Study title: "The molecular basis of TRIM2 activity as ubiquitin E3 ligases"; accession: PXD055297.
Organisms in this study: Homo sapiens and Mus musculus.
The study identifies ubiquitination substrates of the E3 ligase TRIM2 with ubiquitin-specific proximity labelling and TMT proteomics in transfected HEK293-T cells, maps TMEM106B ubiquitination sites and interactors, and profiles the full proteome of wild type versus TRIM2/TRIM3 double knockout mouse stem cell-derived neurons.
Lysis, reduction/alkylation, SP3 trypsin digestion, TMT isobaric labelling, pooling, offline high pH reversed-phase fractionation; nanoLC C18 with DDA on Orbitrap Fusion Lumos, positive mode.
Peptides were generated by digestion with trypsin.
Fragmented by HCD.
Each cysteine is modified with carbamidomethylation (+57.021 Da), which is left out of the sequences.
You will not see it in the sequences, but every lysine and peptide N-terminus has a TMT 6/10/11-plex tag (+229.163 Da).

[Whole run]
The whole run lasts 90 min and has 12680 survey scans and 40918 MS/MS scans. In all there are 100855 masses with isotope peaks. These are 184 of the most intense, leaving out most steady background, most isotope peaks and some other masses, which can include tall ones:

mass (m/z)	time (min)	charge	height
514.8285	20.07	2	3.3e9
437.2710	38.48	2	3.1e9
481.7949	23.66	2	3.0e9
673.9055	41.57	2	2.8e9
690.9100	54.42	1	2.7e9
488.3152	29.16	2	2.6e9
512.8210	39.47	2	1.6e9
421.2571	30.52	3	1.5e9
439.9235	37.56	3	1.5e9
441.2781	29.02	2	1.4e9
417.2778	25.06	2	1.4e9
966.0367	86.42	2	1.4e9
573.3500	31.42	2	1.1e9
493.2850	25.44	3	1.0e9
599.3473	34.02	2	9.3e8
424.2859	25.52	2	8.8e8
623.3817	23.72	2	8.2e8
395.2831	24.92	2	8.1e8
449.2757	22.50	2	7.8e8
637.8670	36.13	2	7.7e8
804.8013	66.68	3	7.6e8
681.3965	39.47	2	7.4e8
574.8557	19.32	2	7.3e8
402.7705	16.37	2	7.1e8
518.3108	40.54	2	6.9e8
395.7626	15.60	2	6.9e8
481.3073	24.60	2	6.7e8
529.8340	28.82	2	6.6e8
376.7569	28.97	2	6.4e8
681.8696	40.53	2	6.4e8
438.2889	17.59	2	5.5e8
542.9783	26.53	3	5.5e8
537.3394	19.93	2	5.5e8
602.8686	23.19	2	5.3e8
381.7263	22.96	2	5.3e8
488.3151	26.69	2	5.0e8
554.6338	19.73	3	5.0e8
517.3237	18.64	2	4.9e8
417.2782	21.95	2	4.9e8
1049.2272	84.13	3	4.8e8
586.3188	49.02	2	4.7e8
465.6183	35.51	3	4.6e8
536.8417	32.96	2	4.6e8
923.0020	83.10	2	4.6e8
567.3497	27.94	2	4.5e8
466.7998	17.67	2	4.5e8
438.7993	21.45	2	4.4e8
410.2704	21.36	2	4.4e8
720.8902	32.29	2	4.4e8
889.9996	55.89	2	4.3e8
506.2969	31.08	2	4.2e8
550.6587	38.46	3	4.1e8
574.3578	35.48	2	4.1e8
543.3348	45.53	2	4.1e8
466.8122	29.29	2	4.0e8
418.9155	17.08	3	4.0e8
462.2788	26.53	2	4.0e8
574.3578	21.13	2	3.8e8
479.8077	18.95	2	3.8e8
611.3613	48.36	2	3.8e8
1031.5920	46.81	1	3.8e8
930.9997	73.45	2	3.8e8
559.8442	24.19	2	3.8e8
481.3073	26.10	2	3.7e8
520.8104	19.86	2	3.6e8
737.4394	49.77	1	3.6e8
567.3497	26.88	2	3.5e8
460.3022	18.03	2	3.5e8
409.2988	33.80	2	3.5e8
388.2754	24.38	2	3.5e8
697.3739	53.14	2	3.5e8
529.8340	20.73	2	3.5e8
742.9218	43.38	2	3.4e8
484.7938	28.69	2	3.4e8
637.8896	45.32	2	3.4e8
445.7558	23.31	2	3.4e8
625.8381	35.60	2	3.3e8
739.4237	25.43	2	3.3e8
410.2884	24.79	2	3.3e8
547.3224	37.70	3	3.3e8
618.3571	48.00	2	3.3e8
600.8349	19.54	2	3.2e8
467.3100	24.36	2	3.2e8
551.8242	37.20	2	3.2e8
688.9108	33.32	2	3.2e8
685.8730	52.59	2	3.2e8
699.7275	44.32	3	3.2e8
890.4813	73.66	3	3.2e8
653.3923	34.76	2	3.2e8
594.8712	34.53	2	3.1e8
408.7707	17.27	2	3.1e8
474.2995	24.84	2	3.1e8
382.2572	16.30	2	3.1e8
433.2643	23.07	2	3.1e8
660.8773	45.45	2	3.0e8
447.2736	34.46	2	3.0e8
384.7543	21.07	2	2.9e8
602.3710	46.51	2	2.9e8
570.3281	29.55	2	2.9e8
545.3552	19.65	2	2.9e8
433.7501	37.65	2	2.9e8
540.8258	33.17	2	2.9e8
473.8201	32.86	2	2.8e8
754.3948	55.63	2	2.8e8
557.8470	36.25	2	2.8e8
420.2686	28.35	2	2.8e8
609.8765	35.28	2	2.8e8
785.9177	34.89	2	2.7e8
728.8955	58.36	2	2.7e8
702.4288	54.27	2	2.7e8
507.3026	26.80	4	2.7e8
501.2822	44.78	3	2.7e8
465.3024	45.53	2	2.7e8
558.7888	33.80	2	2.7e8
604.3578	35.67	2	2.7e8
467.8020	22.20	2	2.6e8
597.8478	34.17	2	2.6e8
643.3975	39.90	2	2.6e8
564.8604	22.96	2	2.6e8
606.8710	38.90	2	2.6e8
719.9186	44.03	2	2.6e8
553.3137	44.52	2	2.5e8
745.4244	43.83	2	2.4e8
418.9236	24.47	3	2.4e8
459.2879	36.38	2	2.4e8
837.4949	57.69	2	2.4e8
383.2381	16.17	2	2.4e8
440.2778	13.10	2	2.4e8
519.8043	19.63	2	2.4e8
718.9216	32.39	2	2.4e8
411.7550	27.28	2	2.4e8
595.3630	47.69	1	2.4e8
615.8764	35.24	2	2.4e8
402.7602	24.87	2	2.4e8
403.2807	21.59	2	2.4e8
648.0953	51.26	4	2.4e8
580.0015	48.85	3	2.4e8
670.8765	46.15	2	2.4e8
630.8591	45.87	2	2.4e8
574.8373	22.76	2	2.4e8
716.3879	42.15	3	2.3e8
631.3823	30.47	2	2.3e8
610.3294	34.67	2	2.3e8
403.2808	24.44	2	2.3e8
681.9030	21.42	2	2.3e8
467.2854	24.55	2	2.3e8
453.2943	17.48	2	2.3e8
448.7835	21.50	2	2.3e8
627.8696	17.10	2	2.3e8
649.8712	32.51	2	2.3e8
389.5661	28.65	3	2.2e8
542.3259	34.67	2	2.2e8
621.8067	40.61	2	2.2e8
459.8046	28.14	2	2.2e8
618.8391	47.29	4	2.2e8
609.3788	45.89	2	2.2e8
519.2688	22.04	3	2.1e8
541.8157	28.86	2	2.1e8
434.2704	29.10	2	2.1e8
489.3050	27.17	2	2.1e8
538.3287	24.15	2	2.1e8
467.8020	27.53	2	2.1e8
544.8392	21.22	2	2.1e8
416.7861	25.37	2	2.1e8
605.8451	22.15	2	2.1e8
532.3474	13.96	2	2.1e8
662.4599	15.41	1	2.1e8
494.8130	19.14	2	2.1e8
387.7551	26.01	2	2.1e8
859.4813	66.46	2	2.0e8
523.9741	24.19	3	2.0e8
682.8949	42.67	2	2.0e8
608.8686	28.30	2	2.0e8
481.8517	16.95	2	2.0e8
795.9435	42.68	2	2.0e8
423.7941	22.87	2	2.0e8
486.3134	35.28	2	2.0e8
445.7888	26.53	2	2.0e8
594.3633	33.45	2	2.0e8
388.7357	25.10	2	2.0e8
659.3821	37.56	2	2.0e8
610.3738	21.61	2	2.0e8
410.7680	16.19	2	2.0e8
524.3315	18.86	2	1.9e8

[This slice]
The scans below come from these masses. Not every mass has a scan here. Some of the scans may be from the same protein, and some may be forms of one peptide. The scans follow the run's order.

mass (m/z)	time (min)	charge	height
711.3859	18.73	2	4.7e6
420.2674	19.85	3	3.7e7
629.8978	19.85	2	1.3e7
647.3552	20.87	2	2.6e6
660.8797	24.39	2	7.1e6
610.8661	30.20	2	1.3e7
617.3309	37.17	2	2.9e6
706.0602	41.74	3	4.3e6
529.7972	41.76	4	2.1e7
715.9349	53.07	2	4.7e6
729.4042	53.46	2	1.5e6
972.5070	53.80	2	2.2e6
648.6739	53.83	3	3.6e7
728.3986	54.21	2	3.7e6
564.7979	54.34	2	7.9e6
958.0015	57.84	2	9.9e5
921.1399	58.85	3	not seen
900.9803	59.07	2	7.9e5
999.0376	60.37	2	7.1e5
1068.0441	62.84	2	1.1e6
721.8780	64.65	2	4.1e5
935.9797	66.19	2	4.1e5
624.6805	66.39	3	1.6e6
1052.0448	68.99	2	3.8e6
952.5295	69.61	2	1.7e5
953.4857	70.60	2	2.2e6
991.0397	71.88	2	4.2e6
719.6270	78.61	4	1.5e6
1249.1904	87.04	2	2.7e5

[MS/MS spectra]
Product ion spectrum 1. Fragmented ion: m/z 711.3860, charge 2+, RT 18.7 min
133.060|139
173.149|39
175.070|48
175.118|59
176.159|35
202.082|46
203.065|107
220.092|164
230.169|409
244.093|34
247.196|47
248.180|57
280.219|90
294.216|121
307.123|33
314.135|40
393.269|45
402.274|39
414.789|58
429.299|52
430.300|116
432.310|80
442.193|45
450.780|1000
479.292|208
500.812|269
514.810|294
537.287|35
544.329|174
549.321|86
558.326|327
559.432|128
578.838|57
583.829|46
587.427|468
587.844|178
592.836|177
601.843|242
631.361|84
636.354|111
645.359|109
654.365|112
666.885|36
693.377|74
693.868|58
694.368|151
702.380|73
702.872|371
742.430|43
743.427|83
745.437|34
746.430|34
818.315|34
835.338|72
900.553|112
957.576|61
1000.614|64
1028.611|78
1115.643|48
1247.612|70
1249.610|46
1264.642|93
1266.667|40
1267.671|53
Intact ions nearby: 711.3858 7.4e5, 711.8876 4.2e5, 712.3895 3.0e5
Labelled peaks:
* 133.06 = y1 +N
* 220.09 = y2 +S
* 307.12 = y3 +S
* 835.34 = y9
* 587.43 = b1 +K
* 900.55 = b4 +PTD
* 957.58 = b5 +G
* 479.29 = b5^2
* 1028.61 = b6 +A
* 514.81 = b6^2
* 1115.64 = b7 +S
* 558.33 = b7^2
* 601.84 = b8^2 +S
* 645.36 = b9^2 +S
* 202.08 = y2-H2O
* 203.07 = y2-NH3
* 818.32 = y9-NH3
* 549.32 = b7-H2O^2
* 592.84 = b8-H2O^2
* 636.35 = b9-H2O^2
* 559.43 = a1
* 1000.61 = a6
* 702.38 = prec-H2O^2
* 702.87 = prec-NH3^2
* 175.07 = int. SS
* 244.09 = int. DGA
* 314.14 = int. PTD
* 442.19 = int. PTDGA
* 230.17 = whole tag
Suggested sequence: KPTDGASSSN, 0.99

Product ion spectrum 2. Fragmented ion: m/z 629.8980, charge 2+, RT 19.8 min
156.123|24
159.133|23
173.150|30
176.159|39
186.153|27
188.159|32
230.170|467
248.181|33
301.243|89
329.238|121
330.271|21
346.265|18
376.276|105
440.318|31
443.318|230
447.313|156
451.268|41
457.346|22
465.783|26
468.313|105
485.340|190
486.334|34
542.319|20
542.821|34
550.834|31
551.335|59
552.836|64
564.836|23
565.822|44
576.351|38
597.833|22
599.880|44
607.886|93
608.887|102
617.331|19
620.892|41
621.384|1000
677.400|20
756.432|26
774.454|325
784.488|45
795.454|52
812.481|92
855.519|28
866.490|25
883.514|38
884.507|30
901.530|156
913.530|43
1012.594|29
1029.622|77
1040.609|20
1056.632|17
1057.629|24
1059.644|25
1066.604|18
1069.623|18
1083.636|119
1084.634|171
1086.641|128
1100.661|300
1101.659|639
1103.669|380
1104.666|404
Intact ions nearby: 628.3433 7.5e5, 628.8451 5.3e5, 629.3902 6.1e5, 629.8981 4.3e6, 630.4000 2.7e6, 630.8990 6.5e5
Labelled peaks:
* 376.28 = y1 +K
* 447.31 = y2 +A
* 576.35 = y3 +E
* 677.40 = y4 +T
* 774.45 = y5 +P
* 465.78 = y6^2 +R
* 329.24 = b1 +V
* 485.34 = b2 +R
* 812.48 = b5 +PTE
* 883.51 = b6 +A
* 913.53 = y6-NH3
* 468.31 = b2-NH3
* 795.45 = b5-NH3
* 866.49 = b6-NH3
* 301.24 = a1
* 457.35 = a2
* 784.49 = a5
* 855.52 = a6
* 620.89 = prec-H2O^2
* 621.38 = prec-NH3^2
* 230.17 = whole tag
Suggested sequence: VRPTEAK, 0.99

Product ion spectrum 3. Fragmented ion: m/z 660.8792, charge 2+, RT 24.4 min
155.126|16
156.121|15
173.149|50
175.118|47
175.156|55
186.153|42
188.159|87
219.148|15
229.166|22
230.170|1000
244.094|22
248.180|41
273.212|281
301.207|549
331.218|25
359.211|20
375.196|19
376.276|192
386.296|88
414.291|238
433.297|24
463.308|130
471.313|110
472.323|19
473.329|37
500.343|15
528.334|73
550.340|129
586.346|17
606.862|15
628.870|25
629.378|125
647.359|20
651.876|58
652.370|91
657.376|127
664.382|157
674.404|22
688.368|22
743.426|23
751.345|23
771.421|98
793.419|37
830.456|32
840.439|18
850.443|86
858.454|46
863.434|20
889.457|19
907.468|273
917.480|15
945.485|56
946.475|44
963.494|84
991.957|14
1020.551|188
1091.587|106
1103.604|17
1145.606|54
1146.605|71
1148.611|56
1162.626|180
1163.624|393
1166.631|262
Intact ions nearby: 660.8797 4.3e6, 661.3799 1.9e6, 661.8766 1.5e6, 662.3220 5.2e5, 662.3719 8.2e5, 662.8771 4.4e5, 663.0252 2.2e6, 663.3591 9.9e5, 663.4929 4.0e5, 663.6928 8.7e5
Labelled peaks:
* 376.28 = y1 +K
* 463.31 = y2 +S
* 550.34 = y3 +S
* 664.38 = y4 +N
* 793.42 = y5 +E
* 850.44 = y6 +G
* 907.47 = y7 +G
* 1020.55 = y8 +L
* 301.21 = b1 +A
* 414.29 = b2 +L
* 471.31 = b3 +G
* 528.33 = b4 +G
* 657.38 = b5 +E
* 771.42 = b6 +N
* 858.45 = b7 +S
* 945.49 = b8 +S
* 647.36 = y4-NH3
* 889.46 = y7-H2O
* 840.44 = b7-H2O
* 273.21 = a1
* 386.30 = a2
* 629.38 = a5
* 743.43 = a6
* 830.46 = a7
* 651.88 = prec-H2O^2
* 652.37 = prec-NH3^2
* 244.09 = int. EN
* 230.17 = whole tag
Suggested sequence: ALGGENSSK, 0.99

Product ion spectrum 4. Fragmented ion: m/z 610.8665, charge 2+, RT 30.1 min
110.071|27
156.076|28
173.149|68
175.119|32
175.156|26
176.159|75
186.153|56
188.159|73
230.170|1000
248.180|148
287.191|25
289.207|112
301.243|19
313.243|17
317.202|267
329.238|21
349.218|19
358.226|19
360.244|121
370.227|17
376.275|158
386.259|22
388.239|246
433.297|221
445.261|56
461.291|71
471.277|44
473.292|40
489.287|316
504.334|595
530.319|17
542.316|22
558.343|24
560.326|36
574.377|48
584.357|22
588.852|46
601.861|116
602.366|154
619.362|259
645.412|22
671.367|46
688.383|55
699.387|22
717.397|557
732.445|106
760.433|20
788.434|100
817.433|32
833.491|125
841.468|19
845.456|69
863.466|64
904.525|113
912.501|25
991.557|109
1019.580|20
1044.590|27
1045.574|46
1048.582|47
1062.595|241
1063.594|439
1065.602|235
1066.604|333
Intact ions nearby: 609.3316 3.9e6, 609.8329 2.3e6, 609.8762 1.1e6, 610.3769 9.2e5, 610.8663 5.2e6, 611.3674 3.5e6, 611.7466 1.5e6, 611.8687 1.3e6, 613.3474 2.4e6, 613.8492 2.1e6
Labelled peaks:
* 376.28 = y1 +K
* 433.30 = y2 +G
* 504.33 = y3 +A
* 619.36 = y4 +D
* 732.45 = y5 +L
* 833.49 = y6 +T
* 904.53 = y7 +A
* 317.20 = b1 +S
* 388.24 = b2 +A
* 489.29 = b3 +T
* 602.37 = b4 +L
* 717.40 = b5 +D
* 788.43 = b6 +A
* 845.46 = b7 +G
* 370.23 = b2-H2O
* 471.28 = b3-H2O
* 584.36 = b4-H2O
* 699.39 = b5-H2O
* 289.21 = a1
* 360.24 = a2
* 461.29 = a3
* 574.38 = a4
* 601.86 = prec-H2O^2
* 230.17 = whole tag
Suggested sequence: SATLDAGK, 0.99

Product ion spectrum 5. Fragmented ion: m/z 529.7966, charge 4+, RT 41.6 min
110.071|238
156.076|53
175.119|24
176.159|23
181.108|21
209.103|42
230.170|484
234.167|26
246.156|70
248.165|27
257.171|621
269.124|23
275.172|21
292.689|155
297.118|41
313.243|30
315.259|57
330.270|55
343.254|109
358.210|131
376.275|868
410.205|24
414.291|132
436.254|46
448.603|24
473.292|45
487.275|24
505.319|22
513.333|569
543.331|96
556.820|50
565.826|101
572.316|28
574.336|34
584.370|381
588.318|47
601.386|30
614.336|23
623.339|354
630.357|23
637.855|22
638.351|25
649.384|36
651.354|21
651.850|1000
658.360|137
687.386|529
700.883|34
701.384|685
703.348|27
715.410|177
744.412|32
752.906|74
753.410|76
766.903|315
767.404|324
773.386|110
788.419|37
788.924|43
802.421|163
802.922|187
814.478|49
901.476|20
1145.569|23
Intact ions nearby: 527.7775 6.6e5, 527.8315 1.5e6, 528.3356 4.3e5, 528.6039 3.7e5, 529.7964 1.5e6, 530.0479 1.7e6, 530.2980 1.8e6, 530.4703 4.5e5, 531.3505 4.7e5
Labelled peaks:
* 376.28 = y1 +K
* 513.33 = y2 +H
* 257.17 = y2^2
* 584.37 = y3 +A
* 292.69 = y3^2
* 715.41 = y4 +M
* 358.21 = y4^2
* 814.48 = y5 +V
* 436.25 = y6^2 +G
* 448.60 = y8^3 +KD
* 343.25 = b1 +L
* 414.29 = b2 +A
* 543.33 = b3 +E
* 658.36 = b4 +D
* 773.39 = b5 +D
* 565.83 = b6^2 +K
* 623.34 = b7^2 +D
* 651.85 = b8^2 +G
* 701.38 = b9^2 +V
* 766.90 = b10^2 +M
* 802.42 = b11^2 +A
* 556.82 = b6-H2O^2
* 614.34 = b7-H2O^2
* 315.26 = a1
* 181.11 = int. AH-CO
* 209.10 = int. AH
* 473.29 = int. DK
* 588.32 = int. DDK
* 703.35 = int. DDKD
* 110.07 = Imm-H
* 230.17 = whole tag
* 767.40 = b10^2+i
* 802.92 = b11^2+i
Suggested sequence: LAEDDKDGVMAHK, 0.99

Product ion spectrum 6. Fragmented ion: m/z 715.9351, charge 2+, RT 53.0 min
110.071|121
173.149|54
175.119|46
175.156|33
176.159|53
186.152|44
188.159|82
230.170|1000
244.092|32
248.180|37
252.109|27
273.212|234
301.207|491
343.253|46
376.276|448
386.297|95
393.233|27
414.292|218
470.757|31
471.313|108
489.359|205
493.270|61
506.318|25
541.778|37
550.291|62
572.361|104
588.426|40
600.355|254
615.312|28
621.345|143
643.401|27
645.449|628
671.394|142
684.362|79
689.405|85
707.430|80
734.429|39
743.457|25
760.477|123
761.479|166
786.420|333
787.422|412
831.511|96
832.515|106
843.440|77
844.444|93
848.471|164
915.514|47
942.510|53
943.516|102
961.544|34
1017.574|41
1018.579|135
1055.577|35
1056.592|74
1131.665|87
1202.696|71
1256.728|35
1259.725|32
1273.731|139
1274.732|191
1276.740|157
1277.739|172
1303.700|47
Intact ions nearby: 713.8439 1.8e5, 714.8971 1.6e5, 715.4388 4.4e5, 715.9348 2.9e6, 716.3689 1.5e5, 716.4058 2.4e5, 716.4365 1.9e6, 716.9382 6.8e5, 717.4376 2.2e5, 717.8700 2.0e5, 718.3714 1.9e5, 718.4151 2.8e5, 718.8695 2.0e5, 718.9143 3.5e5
Labelled peaks:
* 376.28 = y1 +K
* 489.36 = y2 +L
* 588.43 = y3 +V
* 645.45 = y4 +G
* 760.48 = y5 +N[Deamidated]
* 831.51 = y6 +A
* 1017.57 = y8 +GE
* 301.21 = b1 +A
* 414.29 = b2 +L
* 471.31 = b3 +G
* 600.36 = b4 +E
* 671.39 = b5 +A
* 786.42 = b6 +N[Deamidated]
* 843.44 = b7 +G
* 942.51 = b8 +V
* 743.46 = y5-NH3
* 273.21 = a1
* 386.30 = a2
* 572.36 = a4
* 643.40 = a5
* 244.09 = int. AN[Deamidated]G
* 230.17 = whole tag
Suggested sequence: ALGEAN[Deamidated]GVLK, 0.99

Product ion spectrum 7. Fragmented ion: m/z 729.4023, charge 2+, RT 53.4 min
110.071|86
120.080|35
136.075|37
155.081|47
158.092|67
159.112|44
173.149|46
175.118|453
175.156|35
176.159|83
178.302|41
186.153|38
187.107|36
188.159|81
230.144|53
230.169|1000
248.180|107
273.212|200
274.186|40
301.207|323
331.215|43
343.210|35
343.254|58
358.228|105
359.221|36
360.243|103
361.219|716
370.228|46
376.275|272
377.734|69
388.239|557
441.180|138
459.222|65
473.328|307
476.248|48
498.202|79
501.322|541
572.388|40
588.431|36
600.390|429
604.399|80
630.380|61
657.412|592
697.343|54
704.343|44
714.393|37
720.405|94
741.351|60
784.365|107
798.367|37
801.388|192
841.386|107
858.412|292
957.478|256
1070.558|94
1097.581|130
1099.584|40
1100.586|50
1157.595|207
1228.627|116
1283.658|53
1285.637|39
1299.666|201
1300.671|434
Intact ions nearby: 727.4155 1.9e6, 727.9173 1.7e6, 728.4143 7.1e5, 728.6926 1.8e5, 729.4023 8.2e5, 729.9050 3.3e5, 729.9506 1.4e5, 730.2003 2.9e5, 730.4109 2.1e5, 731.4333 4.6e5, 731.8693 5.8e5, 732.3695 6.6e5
Labelled peaks:
* 175.12 = y1 +R
* 274.19 = y2 +V
* 361.22 = y3 +S
* 476.25 = y4 +D
* 704.34 = y6 +PM
* 801.39 = y7 +P
* 858.41 = y8 +G
* 957.48 = y9 +V
* 1070.56 = y10 +I
* 1157.60 = y11 +S
* 301.21 = b1 +A
* 388.24 = b2 +S
* 501.32 = b3 +I
* 600.39 = b4 +V
* 657.41 = b5 +G
* 1097.58 = b9
* 158.09 = y1-NH3
* 343.21 = y3-H2O
* 459.22 = y4-NH3
* 784.37 = y7-NH3
* 841.39 = y8-NH3
* 370.23 = b2-H2O
* 273.21 = a1
* 360.24 = a2
* 473.33 = a3
* 155.08 = int. GP
* 159.11 = int. SV-CO
* 187.11 = int. SV
* 441.18 = int. PPMD
* 230.17 = whole tag
Suggested sequence: ASIVGPPMDSVR, 0.99

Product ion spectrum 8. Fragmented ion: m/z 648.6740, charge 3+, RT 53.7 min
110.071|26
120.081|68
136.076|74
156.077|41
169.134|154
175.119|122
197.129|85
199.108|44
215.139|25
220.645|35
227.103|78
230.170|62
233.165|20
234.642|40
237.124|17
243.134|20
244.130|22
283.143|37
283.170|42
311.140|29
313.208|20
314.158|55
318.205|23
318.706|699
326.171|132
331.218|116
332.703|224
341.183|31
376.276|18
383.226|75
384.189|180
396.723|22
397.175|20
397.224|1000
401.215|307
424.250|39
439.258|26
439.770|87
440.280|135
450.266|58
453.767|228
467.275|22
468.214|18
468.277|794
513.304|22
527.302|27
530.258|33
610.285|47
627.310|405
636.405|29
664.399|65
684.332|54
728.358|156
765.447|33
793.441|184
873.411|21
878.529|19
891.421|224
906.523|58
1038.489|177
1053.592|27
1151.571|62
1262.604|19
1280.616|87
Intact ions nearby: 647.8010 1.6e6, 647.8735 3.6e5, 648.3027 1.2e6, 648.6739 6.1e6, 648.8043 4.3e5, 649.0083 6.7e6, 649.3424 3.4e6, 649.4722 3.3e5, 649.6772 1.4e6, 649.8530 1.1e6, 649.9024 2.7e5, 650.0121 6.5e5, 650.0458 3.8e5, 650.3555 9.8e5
Labelled peaks:
* 175.12 = y1 +R
* 401.22 = y3 +PE
* 530.26 = y4 +E
* 627.31 = y5 +P
* 314.16 = y5^2
* 728.36 = y6 +T
* 891.42 = y7 +Y
* 1038.49 = y8 +F
* 1151.57 = y9 +I
* 1280.62 = y10 +E
* 331.22 = b1 +T
* 468.28 = b2 +H
* 234.64 = b2^2
* 283.17 = b3^2 +P
* 664.40 = b4 +V
* 332.70 = b4^2
* 793.44 = b5 +E
* 397.22 = b5^2
* 906.52 = b6 +I
* 453.77 = b6^2
* 1053.59 = b7 +F
* 527.30 = b7^2
* 384.19 = y3-NH3
* 610.29 = y5-NH3
* 873.41 = y7-H2O
* 1262.60 = y10-H2O
* 450.27 = b2-H2O
* 440.28 = a2
* 636.41 = a4
* 765.45 = a5
* 878.53 = a6
* 169.13 = int. PV-CO
* 197.13 = int. PV
* 199.11 = int. TP
* 215.14 = int. EI-CO
* 227.10 = int. PE
* 243.13 = int. EI
* 283.14 = int. FY-CO
* 311.14 = int. FY
* 326.17 = int. PVE
* 439.26 = int. PVEI
* 110.07 = Imm-H
* 120.08 = Imm-F
* 136.08 = Imm-Y
* 230.17 = whole tag
Suggested sequence: THPVEIFYTPEPER, 0.99

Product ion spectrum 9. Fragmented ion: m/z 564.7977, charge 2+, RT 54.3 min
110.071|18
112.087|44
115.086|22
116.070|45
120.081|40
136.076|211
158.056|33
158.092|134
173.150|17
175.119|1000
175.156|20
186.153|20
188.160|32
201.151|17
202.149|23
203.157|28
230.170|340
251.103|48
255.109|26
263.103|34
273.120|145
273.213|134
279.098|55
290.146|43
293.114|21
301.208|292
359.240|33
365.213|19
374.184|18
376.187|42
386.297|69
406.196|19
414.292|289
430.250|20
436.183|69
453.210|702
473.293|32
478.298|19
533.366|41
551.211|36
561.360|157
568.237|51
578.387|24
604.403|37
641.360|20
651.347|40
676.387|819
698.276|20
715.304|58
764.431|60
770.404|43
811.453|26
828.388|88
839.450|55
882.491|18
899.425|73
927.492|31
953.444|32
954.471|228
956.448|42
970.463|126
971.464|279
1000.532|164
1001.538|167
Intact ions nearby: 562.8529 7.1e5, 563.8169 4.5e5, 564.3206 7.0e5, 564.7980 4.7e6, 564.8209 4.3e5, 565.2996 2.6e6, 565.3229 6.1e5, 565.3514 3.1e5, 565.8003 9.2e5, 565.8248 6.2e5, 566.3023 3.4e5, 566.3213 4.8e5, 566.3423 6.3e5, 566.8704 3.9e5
Labelled peaks:
* 175.12 = y1 +R
* 290.15 = y2 +D
* 453.21 = y3 +Y
* 568.24 = y4 +D
* 715.30 = y5 +F
* 828.39 = y6 +L
* 301.21 = b1 +A
* 414.29 = b2 +L
* 561.36 = b3 +F
* 676.39 = b4 +D
* 839.45 = b5 +Y
* 954.47 = b6 +D
* 158.09 = y1-NH3
* 273.12 = y2-NH3
* 436.18 = y3-NH3
* 551.21 = y4-NH3
* 698.28 = y5-NH3
* 273.21 = a1
* 386.30 = a2
* 533.37 = a3
* 811.45 = a5
* 251.10 = int. DY-CO
* 263.10 = int. FD
* 279.10 = int. DY
* 376.19 = int. LFD
* 112.09 = Imm-R-NH3
* 120.08 = Imm-F
* 136.08 = Imm-Y
* 230.17 = whole tag
Suggested sequence: ALFDYDR, 0.99

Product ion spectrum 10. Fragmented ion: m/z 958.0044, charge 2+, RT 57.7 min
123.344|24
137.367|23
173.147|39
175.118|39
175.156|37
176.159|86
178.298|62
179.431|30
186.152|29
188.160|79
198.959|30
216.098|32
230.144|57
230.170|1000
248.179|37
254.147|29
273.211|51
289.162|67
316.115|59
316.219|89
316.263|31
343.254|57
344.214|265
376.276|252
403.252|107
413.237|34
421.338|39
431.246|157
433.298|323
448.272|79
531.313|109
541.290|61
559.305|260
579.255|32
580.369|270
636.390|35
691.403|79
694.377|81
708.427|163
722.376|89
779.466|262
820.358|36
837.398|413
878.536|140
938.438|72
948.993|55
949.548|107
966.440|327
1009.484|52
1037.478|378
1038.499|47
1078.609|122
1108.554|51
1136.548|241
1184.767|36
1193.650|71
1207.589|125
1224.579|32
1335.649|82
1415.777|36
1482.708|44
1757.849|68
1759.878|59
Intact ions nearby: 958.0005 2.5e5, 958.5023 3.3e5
Labelled peaks:
* 376.28 = y1 +K
* 433.30 = y2 +G
* 580.37 = y3 +F
* 708.43 = y4 +Q
* 779.47 = y5 +A
* 878.54 = y6 +V
* 1078.61 = y8 +EA
* 1193.65 = y9 +D
* 344.21 = b1 +N
* 431.25 = b2 +S
* 559.31 = b3 +Q
* 722.38 = b4 +Y
* 837.40 = b5 +D
* 966.44 = b6 +E
* 1037.48 = b7 +A
* 1136.55 = b8 +V
* 1207.59 = b9 +A
* 1335.65 = b10 +Q
* 1482.71 = b11 +F
* 691.40 = y4-NH3
* 413.24 = b2-H2O
* 541.29 = b3-H2O
* 820.36 = b5-NH3
* 316.22 = a1
* 403.25 = a2
* 531.31 = a3
* 694.38 = a4
* 1009.48 = a7
* 1108.55 = a8
* 948.99 = prec-H2O^2
* 216.10 = int. SQ
* 316.12 = int. DEA
* 230.17 = whole tag
Suggested sequence: NSQYDEAVAQFGK, 0.99

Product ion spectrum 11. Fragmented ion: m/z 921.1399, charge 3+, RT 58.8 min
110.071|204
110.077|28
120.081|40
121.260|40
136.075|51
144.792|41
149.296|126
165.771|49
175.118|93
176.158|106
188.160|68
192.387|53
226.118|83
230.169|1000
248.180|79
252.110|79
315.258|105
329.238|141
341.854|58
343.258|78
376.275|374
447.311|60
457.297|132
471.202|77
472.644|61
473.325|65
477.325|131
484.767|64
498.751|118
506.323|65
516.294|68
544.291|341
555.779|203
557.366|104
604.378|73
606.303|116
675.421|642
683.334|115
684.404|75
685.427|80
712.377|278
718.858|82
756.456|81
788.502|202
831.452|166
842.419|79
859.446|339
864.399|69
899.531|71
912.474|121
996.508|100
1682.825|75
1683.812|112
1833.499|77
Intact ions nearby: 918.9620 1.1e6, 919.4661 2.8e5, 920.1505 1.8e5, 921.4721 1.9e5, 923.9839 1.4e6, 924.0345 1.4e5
Labelled peaks:
* 376.28 = y1 +K
* 477.33 = y2 +T
* 675.42 = y4 +PT
* 788.50 = y5 +L
* 544.29 = b3 +EGQ
* 712.38 = b5 +PA
* 859.45 = b6 +F
* 996.51 = b7 +H
* 555.78 = b8^2 +N
* 606.30 = b9^2 +T
* 683.33 = b11^2 +PG
* 718.86 = b12^2 +A
* 899.53 = y6-H2O
* 842.42 = b6-NH3
* 516.29 = a3
* 831.45 = a6
* 226.12 = int. QP
* 252.11 = int. HN
* 471.20 = int. PGAMN
* 110.07 = Imm-H
* 120.08 = Imm-F
* 136.08 = Imm-Y
* 230.17 = whole tag
Suggested sequence: EGQPAFHNTPGAMNYELPTTK, 0.99

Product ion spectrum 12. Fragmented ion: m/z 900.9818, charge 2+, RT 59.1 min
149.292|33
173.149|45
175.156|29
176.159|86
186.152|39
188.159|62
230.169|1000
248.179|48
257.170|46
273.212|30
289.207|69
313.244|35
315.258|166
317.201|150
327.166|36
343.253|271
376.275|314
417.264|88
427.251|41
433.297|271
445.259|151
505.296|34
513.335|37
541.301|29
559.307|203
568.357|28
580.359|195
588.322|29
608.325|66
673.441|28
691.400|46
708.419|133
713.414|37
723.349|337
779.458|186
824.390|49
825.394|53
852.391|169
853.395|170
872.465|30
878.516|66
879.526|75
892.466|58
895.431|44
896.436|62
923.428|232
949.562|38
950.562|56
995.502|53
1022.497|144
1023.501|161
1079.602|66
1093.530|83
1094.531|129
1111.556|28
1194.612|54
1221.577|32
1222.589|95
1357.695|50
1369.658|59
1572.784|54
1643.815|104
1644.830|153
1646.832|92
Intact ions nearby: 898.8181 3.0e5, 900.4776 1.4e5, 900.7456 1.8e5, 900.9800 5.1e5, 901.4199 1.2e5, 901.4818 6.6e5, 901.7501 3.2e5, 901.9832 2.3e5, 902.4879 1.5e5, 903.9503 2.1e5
Compared with scan 10, the neutral mass is about 114.05 Da lighter. Shared peaks include that scan's y1, y2, y3, y4 and y5. Shifted by that mass: that scan's b2 to 317.20 (b1 here), b3 to 445.26 (b2 here), b4 to 608.33 (b3 here), b5 to 723.35 (b4 here), b6 to 852.39 (b5 here).
Labelled peaks:
* 376.28 = y1 +K
* 433.30 = y2 +G
* 580.36 = y3 +F
* 708.42 = y4 +Q
* 779.46 = y5 +A
* 949.56 = y7 +AV
* 317.20 = b1 +S
* 445.26 = b2 +Q
* 608.33 = b3 +Y
* 723.35 = b4 +D
* 852.39 = b5 +E
* 923.43 = b6 +A
* 1022.50 = b7 +V
* 1093.53 = b8 +A
* 691.40 = y4-NH3
* 427.25 = b2-H2O
* 289.21 = a1
* 417.26 = a2
* 895.43 = a6
* 892.47 = prec-NH3^2
* 230.17 = whole tag
* 853.40 = b5+i
* 1023.50 = b7+i
Suggested sequence: SQYDEAVAQFGK, 0.99

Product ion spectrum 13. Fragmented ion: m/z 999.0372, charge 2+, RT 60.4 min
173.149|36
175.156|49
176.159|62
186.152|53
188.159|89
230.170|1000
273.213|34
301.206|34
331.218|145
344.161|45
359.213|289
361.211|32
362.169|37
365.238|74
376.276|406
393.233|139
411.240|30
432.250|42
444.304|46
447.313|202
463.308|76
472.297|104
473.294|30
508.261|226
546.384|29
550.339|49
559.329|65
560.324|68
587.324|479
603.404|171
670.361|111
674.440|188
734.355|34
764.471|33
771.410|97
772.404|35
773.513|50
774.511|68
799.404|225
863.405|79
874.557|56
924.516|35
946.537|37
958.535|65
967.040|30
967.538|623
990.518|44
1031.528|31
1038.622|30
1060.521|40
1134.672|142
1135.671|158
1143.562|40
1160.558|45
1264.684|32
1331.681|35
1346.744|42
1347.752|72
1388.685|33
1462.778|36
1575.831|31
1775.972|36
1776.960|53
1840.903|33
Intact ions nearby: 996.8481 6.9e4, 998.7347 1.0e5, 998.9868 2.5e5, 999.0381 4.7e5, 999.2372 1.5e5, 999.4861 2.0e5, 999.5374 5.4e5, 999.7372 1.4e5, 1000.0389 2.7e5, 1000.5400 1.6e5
Labelled peaks:
* 376.28 = y1 +K
* 447.31 = y2 +A
* 546.38 = y3 +V
* 603.40 = y4 +G
* 674.44 = y5 +A
* 773.51 = y6 +V
* 874.56 = y7 +T
* 1134.67 = y9 +PY
* 359.21 = b1 +E
* 472.30 = b2 +L
* 587.32 = b3 +D
* 734.36 = b4 +M[Oxidation]
* 863.41 = b5 +E
* 670.36 = b4-CH4SO
* 799.40 = b5-CH4SO
* 331.22 = a1
* 444.30 = a2
* 559.33 = a3
* 967.04 = prec-CH4SO^2
* 990.52 = prec-NH3^2
* 344.16 = int. PYT-H2O
* 362.17 = int. PYT
* 230.17 = whole tag
* 1135.67 = y9+i
Suggested sequence: ELDM[Oxidation]EPYTVAGVAK, 0.99

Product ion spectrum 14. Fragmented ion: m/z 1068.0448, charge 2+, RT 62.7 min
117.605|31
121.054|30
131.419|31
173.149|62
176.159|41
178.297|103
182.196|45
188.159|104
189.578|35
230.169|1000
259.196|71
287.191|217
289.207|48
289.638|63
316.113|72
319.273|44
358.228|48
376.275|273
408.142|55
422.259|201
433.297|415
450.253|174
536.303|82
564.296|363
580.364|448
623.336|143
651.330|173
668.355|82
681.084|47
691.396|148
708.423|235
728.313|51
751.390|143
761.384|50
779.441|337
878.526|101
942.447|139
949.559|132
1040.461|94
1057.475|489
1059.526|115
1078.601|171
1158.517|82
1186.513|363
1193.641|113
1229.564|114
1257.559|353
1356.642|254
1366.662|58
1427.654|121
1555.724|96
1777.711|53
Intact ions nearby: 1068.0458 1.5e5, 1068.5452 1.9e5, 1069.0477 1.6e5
Compared with scan 10, this peptide measures about 220.08 Da heavier. The peaks in common include scan 10's y1, y2, y3, y4, y6, y8 and y9. Moved by the same mass: that scan's b1 to 564.30 (b3 here), b2 to 651.33 (b4 here), b4 to 942.45 (b6 here), b5 to 1057.48 (b7 here), b6 to 1186.51 (b8 here).
Labelled peaks:
* 376.28 = y1 +K
* 433.30 = y2 +G
* 580.36 = y3 +F
* 708.42 = y4 +Q
* 878.53 = y6 +VA
* 949.56 = y7 +A
* 1078.60 = y8 +E
* 1193.64 = y9 +D
* 287.19 = b1 +G
* 450.25 = b2 +Y
* 564.30 = b3 +N
* 651.33 = b4 +S
* 942.45 = b6 +QY
* 1057.48 = b7 +D
* 1186.51 = b8 +E
* 1257.56 = b9 +A
* 1356.64 = b10 +V
* 1427.65 = b11 +A
* 1555.72 = b12 +Q
* 691.40 = y4-NH3
* 761.38 = b5-H2O
* 1040.46 = b7-NH3
* 259.20 = a1
* 422.26 = a2
* 536.30 = a3
* 623.34 = a4
* 1158.52 = a8
* 1229.56 = a9
* 1059.53 = prec-NH3^2
* 316.11 = int. DEA
* 408.14 = int. YDE
* 230.17 = whole tag
Suggested sequence: GYNSQYDEAVAQFGK, 0.99

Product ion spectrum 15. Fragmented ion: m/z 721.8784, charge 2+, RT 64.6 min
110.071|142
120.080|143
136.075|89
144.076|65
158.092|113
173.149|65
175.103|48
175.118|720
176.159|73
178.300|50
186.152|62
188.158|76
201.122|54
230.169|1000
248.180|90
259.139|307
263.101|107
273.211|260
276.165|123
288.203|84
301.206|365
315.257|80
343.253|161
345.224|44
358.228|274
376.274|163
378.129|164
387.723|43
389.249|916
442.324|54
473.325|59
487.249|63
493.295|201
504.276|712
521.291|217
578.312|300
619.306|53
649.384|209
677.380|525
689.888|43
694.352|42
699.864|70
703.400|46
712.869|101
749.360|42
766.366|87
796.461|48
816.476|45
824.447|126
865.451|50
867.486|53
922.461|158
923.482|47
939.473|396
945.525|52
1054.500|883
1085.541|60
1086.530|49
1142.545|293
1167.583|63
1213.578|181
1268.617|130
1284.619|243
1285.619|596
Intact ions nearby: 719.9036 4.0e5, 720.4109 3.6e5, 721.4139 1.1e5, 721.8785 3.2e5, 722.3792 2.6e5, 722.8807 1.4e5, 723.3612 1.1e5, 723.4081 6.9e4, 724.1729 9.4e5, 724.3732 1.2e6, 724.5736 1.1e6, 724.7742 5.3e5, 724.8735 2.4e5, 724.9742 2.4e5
Labelled peaks:
* 175.12 = y1 +R
* 276.17 = y2 +T
* 389.25 = y3 +I
* 504.28 = y4 +D
* 619.31 = y5 +D
* 766.37 = y6 +F
* 922.46 = y8 +GV
* 1142.55 = y10 +GY
* 301.21 = b1 +A
* 358.23 = b2 +G
* 521.29 = b3 +Y
* 578.31 = b4 +G
* 677.38 = b5 +V
* 824.45 = b6 +F
* 939.47 = b7 +D
* 1054.50 = b8 +D
* 1167.58 = b9 +I
* 158.09 = y1-NH3
* 259.14 = y2-NH3
* 487.25 = y4-NH3
* 273.21 = a1
* 493.30 = a3
* 649.38 = a5
* 712.87 = prec-H2O^2
* 263.10 = int. FD
* 378.13 = int. FDD
* 120.08 = Imm-F
* 136.08 = Imm-Y
* 230.17 = whole tag
Suggested sequence: AGYGVFDDITR, 0.99

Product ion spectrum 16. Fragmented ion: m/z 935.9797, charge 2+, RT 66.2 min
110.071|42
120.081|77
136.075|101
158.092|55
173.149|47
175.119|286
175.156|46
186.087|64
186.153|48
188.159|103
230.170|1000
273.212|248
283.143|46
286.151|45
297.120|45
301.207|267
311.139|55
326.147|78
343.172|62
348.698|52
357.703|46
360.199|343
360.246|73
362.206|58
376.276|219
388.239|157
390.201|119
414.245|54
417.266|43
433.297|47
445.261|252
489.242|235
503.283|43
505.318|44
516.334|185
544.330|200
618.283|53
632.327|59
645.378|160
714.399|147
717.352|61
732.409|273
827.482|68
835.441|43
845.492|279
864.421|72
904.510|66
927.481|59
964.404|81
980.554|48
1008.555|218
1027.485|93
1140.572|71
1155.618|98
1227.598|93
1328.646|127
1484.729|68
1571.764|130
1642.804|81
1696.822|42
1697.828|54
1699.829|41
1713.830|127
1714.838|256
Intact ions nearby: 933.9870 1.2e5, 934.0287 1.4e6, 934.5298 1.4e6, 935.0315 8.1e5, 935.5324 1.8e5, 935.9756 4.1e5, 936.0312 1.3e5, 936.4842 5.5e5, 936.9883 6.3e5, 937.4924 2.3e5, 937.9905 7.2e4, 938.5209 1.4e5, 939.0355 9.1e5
Labelled peaks:
* 376.28 = y1 +K
* 505.32 = y2 +E
* 390.20 = b1 +C
* 503.28 = b2 +L
* 632.33 = b3 +E
* 964.40 = b6 +CGD
* 362.21 = a1
* 120.08 = Imm-F
* 230.17 = whole tag
Suggested sequence: CLECGDAFALEK, 0.65
Probably co-isolated: ASGVTSLYFVEEGQR (2+), giving y1 175.12, y3 360.20, b2 388.24, b3 445.26, y4 489.24, b4 544.33, y5 618.28, b5 645.38, y6 717.35, b6 732.41, b7 845.49, y7 864.42, b8 1008.56, y8 1027.49, y9 1140.57, b9 1155.62, y10 1227.60, y11 1328.65, y13 1484.73, y14 1571.76

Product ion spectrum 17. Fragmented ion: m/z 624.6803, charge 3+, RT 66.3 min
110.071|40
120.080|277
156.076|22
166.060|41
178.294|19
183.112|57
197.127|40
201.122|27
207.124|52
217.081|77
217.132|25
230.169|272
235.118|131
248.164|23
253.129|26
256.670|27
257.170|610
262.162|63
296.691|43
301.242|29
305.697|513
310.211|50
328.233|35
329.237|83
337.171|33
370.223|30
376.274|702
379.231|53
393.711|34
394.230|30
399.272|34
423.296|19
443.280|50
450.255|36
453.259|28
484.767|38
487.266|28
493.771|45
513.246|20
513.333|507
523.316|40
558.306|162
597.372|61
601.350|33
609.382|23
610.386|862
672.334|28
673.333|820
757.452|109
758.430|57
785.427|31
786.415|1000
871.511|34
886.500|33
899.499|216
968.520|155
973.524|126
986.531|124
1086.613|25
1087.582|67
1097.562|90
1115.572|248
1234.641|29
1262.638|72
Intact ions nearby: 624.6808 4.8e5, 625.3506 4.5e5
Labelled peaks:
* 376.27 = y1 +K
* 513.33 = y2 +H
* 257.17 = y2^2
* 610.39 = y3 +P
* 305.70 = y3^2
* 757.45 = y4 +F
* 379.23 = y4^2
* 886.50 = y5 +E
* 973.52 = y6 +S
* 487.27 = y6^2
* 1086.61 = y7 +I
* 329.24 = b1 +V
* 443.28 = b2 +N
* 558.31 = b3 +D
* 673.33 = b4 +D
* 786.42 = b5 +L
* 899.50 = b6 +I
* 986.53 = b7 +S
* 1115.57 = b8 +E
* 1262.64 = b9 +F
* 968.52 = b7-H2O
* 1097.56 = b8-H2O
* 301.24 = a1
* 871.51 = a6
* 1087.58 = a8
* 1234.64 = a9
* 183.11 = int. IS-H2O
* 201.12 = int. IS
* 207.12 = int. PH-CO
* 217.08 = int. SE
* 235.12 = int. PH
* 110.07 = Imm-H
* 120.08 = Imm-F
* 230.17 = whole tag
Suggested sequence: VNDDLISEFPHK, 0.99

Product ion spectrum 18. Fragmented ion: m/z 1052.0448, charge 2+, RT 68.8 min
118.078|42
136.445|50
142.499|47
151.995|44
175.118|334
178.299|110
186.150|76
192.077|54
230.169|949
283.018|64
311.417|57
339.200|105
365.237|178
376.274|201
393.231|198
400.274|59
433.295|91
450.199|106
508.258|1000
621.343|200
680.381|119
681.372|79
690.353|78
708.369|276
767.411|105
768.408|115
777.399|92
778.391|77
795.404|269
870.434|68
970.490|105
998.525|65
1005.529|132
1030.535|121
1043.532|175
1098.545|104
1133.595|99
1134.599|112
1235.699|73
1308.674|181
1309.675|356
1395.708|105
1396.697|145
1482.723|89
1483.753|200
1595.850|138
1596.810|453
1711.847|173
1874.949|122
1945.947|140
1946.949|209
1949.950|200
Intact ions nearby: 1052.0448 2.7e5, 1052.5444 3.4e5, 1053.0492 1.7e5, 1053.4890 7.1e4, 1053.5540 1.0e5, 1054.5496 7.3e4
Labelled peaks:
* 175.12 = y1 +R
* 970.49 = y8
* 1098.55 = y9 +Q
* 1308.67 = y11 +PI
* 1395.71 = y12 +S
* 1482.72 = y13 +S
* 393.23 = b1 +Y
* 508.26 = b2 +D
* 621.34 = b3 +L
* 708.37 = b4 +S
* 795.40 = b5 +S
* 1005.53 = b7 +PI
* 1133.60 = b8 +Q
* 450.20 = y3-NH3
* 690.35 = b4-H2O
* 777.40 = b5-H2O
* 365.24 = a1
* 680.38 = a4
* 767.41 = a5
* 1043.53 = prec-NH3^2
* 339.20 = int. PIQ
* 230.17 = whole tag
* 1134.60 = b8+i
Suggested sequence: YDLSSPIQTTSTLYER, 0.99

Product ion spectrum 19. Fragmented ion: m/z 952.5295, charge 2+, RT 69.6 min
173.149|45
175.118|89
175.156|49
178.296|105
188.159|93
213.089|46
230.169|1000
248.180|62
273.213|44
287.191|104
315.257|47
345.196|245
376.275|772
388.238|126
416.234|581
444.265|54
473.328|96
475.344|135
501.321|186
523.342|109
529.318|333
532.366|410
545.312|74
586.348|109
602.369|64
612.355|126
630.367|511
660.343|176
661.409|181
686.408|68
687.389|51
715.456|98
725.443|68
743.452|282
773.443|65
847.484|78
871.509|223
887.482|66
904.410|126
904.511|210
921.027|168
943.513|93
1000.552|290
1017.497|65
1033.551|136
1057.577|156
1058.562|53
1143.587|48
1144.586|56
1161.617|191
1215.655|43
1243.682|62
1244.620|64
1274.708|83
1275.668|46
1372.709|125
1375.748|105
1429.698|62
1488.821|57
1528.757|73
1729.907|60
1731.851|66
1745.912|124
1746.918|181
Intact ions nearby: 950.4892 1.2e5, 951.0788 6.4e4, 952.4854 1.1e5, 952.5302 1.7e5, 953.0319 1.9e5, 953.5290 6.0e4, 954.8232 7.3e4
Labelled peaks:
* 376.28 = y1 +K
* 475.34 = y2 +V
* 532.37 = y3 +G
* 661.41 = y4 +E
* 847.48 = y5 +W
* 904.51 = y6 +G
* 1033.55 = y7 +E
* 1161.62 = y8 +Q
* 1274.71 = y9 +I
* 1375.75 = y10 +T
* 1488.82 = y11 +I
* 287.19 = b1 +G
* 416.23 = b2 +E
* 529.32 = b3 +I
* 630.37 = b4 +T
* 743.45 = b5 +I
* 871.51 = b6 +Q
* 1000.55 = b7 +E
* 1057.58 = b8 +G
* 1372.71 = b10 +WE
* 887.48 = y6-NH3
* 1144.59 = y8-NH3
* 612.36 = b4-H2O
* 725.44 = b5-H2O
* 388.24 = a2
* 501.32 = a3
* 602.37 = a4
* 715.46 = a5
* 230.17 = whole tag
Suggested sequence: GEITIQEGWEGVK, 0.99

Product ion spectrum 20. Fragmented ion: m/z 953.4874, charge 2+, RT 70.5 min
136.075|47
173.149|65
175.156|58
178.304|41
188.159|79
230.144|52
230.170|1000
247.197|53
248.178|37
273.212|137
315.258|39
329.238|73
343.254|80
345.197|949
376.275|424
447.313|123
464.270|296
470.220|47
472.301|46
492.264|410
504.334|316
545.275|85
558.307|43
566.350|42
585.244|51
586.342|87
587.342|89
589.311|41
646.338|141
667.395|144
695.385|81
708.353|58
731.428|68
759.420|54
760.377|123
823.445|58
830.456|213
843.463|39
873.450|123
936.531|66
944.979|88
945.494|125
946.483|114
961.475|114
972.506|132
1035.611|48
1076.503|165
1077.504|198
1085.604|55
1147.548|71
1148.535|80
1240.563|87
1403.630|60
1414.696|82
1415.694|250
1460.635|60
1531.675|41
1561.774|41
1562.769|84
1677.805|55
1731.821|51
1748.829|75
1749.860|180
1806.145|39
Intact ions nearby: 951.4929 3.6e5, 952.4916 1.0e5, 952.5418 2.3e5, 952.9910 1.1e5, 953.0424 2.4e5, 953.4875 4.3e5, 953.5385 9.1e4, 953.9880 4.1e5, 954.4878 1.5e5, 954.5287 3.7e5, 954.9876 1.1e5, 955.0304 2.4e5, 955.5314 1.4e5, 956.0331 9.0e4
Labelled peaks:
* 376.28 = y1 +K
* 447.31 = y2 +A
* 504.33 = y3 +G
* 667.40 = y4 +Y
* 830.46 = y5 +Y
* 945.49 = y6 +D
* 1147.55 = y8 +SD
* 1414.70 = y11 +PGL
* 1561.77 = y12 +F
* 345.20 = b1 +D
* 492.26 = b2 +F
* 589.31 = b3 +P
* 646.34 = b4 +G
* 759.42 = b5 +L
* 961.48 = b7 +SD
* 1076.50 = b8 +D
* 464.27 = a2
* 731.43 = a5
* 944.98 = prec-NH3^2
* 470.22 = int. PGLSD
* 136.08 = Imm-Y
* 230.17 = whole tag
* 1077.50 = b8+i
Suggested sequence: DFPGLSDDYYGAK, 0.99

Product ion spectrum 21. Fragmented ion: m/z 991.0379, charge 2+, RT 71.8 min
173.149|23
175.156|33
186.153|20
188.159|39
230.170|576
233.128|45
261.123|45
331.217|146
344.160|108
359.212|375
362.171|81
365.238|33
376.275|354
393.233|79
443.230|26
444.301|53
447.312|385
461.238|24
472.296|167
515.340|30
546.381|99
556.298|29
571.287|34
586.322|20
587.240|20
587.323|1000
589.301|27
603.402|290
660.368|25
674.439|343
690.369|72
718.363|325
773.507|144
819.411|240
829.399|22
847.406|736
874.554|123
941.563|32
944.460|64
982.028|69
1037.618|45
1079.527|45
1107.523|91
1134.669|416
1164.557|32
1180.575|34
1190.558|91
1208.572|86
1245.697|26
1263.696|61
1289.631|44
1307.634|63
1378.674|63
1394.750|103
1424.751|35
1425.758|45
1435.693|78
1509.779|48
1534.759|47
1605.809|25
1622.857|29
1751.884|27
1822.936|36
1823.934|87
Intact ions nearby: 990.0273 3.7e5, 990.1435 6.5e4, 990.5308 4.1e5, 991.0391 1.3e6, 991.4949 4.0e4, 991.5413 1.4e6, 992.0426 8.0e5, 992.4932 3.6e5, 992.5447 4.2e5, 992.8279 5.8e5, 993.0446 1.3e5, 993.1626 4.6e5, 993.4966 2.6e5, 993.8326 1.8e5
Compared with scan 13, this peptide measures about 16.00 Da lighter. Recurring here: that scan's y1, y2, y3, y4, y5, y6, y7 and y9. Moved by the same mass: that scan's b4 to 718.36, b5 to 847.41.
Labelled peaks:
* 376.28 = y1 +K
* 447.31 = y2 +A
* 546.38 = y3 +V
* 603.40 = y4 +G
* 674.44 = y5 +A
* 773.51 = y6 +V
* 874.55 = y7 +T
* 1037.62 = y8 +Y
* 1134.67 = y9 +P
* 1394.75 = y11 +ME
* 1509.78 = y12 +D
* 1622.86 = y13 +L
* 359.21 = b1 +E
* 472.30 = b2 +L
* 587.32 = b3 +D
* 718.36 = b4 +M
* 847.41 = b5 +E
* 944.46 = b6 +P
* 1107.52 = b7 +Y
* 1208.57 = b8 +T
* 1307.63 = b9 +V
* 1378.67 = b10 +A
* 1435.69 = b11 +G
* 1534.76 = b12 +V
* 1605.81 = b13 +A
* 1245.70 = y10-H2O
* 829.40 = b5-H2O
* 1190.56 = b8-H2O
* 1289.63 = b9-H2O
* 331.22 = a1
* 444.30 = a2
* 690.37 = a4
* 819.41 = a5
* 1079.53 = a7
* 1180.58 = a8
* 982.03 = prec-H2O^2
* 233.13 = int. PY-CO
* 261.12 = int. PY
* 344.16 = int. PYT-H2O
* 362.17 = int. PYT
* 461.24 = int. PYTV
* 589.30 = int. PYTVAG
* 230.17 = whole tag
Suggested sequence: ELDMEPYTVAGVAK, 0.99

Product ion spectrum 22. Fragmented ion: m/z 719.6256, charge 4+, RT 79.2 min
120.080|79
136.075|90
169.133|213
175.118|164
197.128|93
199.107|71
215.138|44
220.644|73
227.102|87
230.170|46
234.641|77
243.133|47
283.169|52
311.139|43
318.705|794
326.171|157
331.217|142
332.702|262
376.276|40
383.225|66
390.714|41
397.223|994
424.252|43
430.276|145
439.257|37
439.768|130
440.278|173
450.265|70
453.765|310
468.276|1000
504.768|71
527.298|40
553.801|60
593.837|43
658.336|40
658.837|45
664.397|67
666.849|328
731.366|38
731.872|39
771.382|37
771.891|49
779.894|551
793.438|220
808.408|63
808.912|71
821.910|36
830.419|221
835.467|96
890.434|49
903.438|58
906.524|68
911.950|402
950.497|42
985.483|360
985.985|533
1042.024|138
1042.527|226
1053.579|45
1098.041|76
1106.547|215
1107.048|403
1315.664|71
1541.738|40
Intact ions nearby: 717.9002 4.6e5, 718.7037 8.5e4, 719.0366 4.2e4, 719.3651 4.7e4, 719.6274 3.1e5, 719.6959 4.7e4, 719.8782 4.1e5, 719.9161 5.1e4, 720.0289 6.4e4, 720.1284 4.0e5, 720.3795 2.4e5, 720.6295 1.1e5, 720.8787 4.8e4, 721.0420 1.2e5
Relative to scan 8, this peptide measures about 931.47 Da heavier. The peaks in common include scan 8's b4, b4^2, b5, b5^2, b6, b6^2, b7^2 and y1. Shifted by that mass, divided by the ion's charge: that scan's y5^2 to 779.89 (y13^2 here).
Labelled peaks:
* 175.12 = y1 +R
* 430.28 = y4 +AAI
* 835.47 = y7 +YLE
* 950.50 = y8 +D
* 553.80 = y9^2 +R
* 666.85 = y11^2 +PE
* 731.37 = y12^2 +E
* 779.89 = y13^2 +P
* 830.42 = y14^2 +T
* 911.95 = y15^2 +Y
* 985.48 = y16^2 +F
* 1042.02 = y17^2 +I
* 1106.55 = y18^2 +E
* 331.22 = b1 +T
* 468.28 = b2 +H
* 234.64 = b2^2
* 283.17 = b3^2 +P
* 664.40 = b4 +V
* 332.70 = b4^2
* 793.44 = b5 +E
* 397.22 = b5^2
* 906.52 = b6 +I
* 453.77 = b6^2
* 527.30 = b7^2 +F
* 1315.66 = y11-NH3
* 658.34 = y11-NH3^2
* 771.38 = y13-NH3^2
* 821.91 = y14-NH3^2
* 903.44 = y15-NH3^2
* 1098.04 = y18-NH3^2
* 450.27 = b2-H2O
* 440.28 = a2
* 169.13 = int. PV-CO
* 197.13 = int. PV
* 199.11 = int. TP
* 215.14 = int. EI-CO
* 227.10 = int. PE
* 243.13 = int. EI
* 311.14 = int. FY
* 326.17 = int. PVE
* 439.26 = int. PVEI
* 120.08 = Imm-F
* 136.08 = Imm-Y
* 230.17 = whole tag
* 658.84 = y11-NH3^2+i
* 731.87 = y12^2+i
* 771.89 = y13-NH3^2+i
* 985.99 = y16^2+i
* 1042.53 = y17^2+i
* 1107.05 = y18^2+i
Suggested sequence: THPVEIFYTPEPERDYLEAAIR, 0.99

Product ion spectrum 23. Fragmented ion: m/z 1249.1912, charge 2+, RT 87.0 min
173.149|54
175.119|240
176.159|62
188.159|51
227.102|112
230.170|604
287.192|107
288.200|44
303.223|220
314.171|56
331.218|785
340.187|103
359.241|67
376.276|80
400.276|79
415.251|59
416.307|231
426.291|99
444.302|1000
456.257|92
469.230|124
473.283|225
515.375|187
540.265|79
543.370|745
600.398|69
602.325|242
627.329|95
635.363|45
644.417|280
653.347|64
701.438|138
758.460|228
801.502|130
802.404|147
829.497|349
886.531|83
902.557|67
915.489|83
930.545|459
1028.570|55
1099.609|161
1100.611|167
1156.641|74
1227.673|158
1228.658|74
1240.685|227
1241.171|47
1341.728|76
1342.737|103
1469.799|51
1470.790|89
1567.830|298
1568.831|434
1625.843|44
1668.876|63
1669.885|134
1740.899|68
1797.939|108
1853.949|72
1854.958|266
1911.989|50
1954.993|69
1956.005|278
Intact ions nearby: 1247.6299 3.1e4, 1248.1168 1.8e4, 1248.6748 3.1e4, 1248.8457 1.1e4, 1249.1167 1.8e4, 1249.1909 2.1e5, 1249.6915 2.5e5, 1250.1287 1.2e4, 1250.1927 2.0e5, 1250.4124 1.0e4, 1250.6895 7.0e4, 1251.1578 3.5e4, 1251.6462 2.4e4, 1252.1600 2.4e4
Labelled peaks:
* 175.12 = y1 +R
* 288.20 = y2 +L
* 359.24 = y3 +A
* 473.28 = y4 +N
* 602.33 = y5 +E
* 802.40 = y7 +AE
* 915.49 = y8 +I
* 1028.57 = y9 +L
* 1099.61 = y10 +A
* 1228.66 = y11 +E
* 1341.73 = y12 +L
* 1470.79 = y13 +E
* 1567.83 = y14 +P
* 1668.88 = y15 +T
* 1853.95 = y18 +GGA
* 1954.99 = y19 +T
* 331.22 = b1 +T
* 444.30 = b2 +L
* 543.37 = b3 +V
* 644.42 = b4 +T
* 701.44 = b5 +G
* 758.46 = b6 +G
* 829.50 = b7 +A
* 930.55 = b8 +T
* 1156.64 = b10 +PE
* 1469.80 = b13 +LEA
* 456.26 = y4-NH3
* 426.29 = b2-H2O
* 303.22 = a1
* 416.31 = a2
* 515.38 = a3
* 801.50 = a7
* 1240.69 = prec-NH3^2
* 227.10 = int. PE
* 314.17 = int. LEA
* 340.19 = int. PEL
* 469.23 = int. PELE
* 540.27 = int. PELEA
* 653.35 = int. PELEAL
* 230.17 = whole tag
* 1100.61 = y10+i
* 1342.74 = y12+i
* 1568.83 = y14+i
Suggested sequence: TLVTGGATPELEALIAEENALR, 0.99

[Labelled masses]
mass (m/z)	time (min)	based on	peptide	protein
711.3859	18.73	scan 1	KPTDGASSSN	Nasp
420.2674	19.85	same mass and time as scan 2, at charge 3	VRPTEAK	Dhx15
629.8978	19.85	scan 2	VRPTEAK	Dhx15
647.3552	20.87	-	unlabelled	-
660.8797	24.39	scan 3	ALGGENSSK	Znf532
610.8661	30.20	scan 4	SATLDAGK	Dhx15
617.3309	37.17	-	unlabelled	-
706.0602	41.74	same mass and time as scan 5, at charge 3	LAEDDKDGVMAHK	Usp9x (or a close relative)
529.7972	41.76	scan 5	LAEDDKDGVMAHK	Usp9x (or a close relative)
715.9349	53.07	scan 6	ALGEAN[Deamidated]GVLK	Tmem214
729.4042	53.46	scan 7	ASIVGPPMDSVR	Dicer1
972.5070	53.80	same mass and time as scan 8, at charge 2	THPVEIFYTPEPER	Dhx15
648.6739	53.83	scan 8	THPVEIFYTPEPER	Dhx15
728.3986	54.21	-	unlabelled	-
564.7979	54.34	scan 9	ALFDYDR	Dlg3
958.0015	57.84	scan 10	NSQYDEAVAQFGK	Nasp
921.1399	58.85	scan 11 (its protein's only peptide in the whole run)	EGQPAFHNTPGAMNYELPTTK	Prom1 (rests on one peptide)
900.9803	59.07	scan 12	SQYDEAVAQFGK	Nasp
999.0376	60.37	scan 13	ELDM[Oxidation]EPYTVAGVAK	Usp9x
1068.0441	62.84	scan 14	GYNSQYDEAVAQFGK	Nasp
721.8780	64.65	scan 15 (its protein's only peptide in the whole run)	AGYGVFDDITR	Als2 (rests on one peptide)
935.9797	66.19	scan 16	CLECGDAFALEK (uncertain)	Znf532 (or a close relative), if the peptide is right
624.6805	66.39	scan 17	VNDDLISEFPHK	Dlg3
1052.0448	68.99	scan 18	YDLSSPIQTTSTLYER	Tmem214
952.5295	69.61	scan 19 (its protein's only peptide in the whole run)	GEITIQEGWEGVK	Rab39b (rests on one peptide)
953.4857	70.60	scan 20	DFPGLSDDYYGAK	Dlg3
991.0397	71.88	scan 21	ELDMEPYTVAGVAK	Usp9x
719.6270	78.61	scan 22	THPVEIFYTPEPERDYLEAAIR	Dhx15
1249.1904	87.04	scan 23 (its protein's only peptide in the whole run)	TLVTGGATPELEALIAEENALR	Kcnma1 (rests on one peptide)

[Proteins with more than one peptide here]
- Scans 1, 10, 12 and 14: 4 peptides of Nuclear autoantigenic sperm protein (Nasp, Q99MD9). These scans cover residues 581-595 and 684-693 of its 773 residues.
- Scans 2, 4, 8 and 22: 4 peptides of ATP-dependent RNA helicase DHX15 (Dhx15, O35286). These scans cover residues 292-299, 316-337 and 601-607 of its 795 residues.
- Scans 5, 13 and 21: 2 peptides of Ubiquitin carboxyl-terminal hydrolase 9X (Usp9x, P70398). These scans cover residues 494-506 and 1821-1834 of its 2559 residues. 1 of the peptides could also come from a close relative.
- Scans 6 and 18: 2 peptides of Transmembrane protein 214 (Tmem214, Q8BM55). These scans cover residues 37-62 of its 687 residues.
- Scans 9, 17 and 20: 3 peptides of Disks large homolog 3 (Dlg3, P70175). These scans cover residues 526-532, 610-622 and 672-683 of its 849 residues.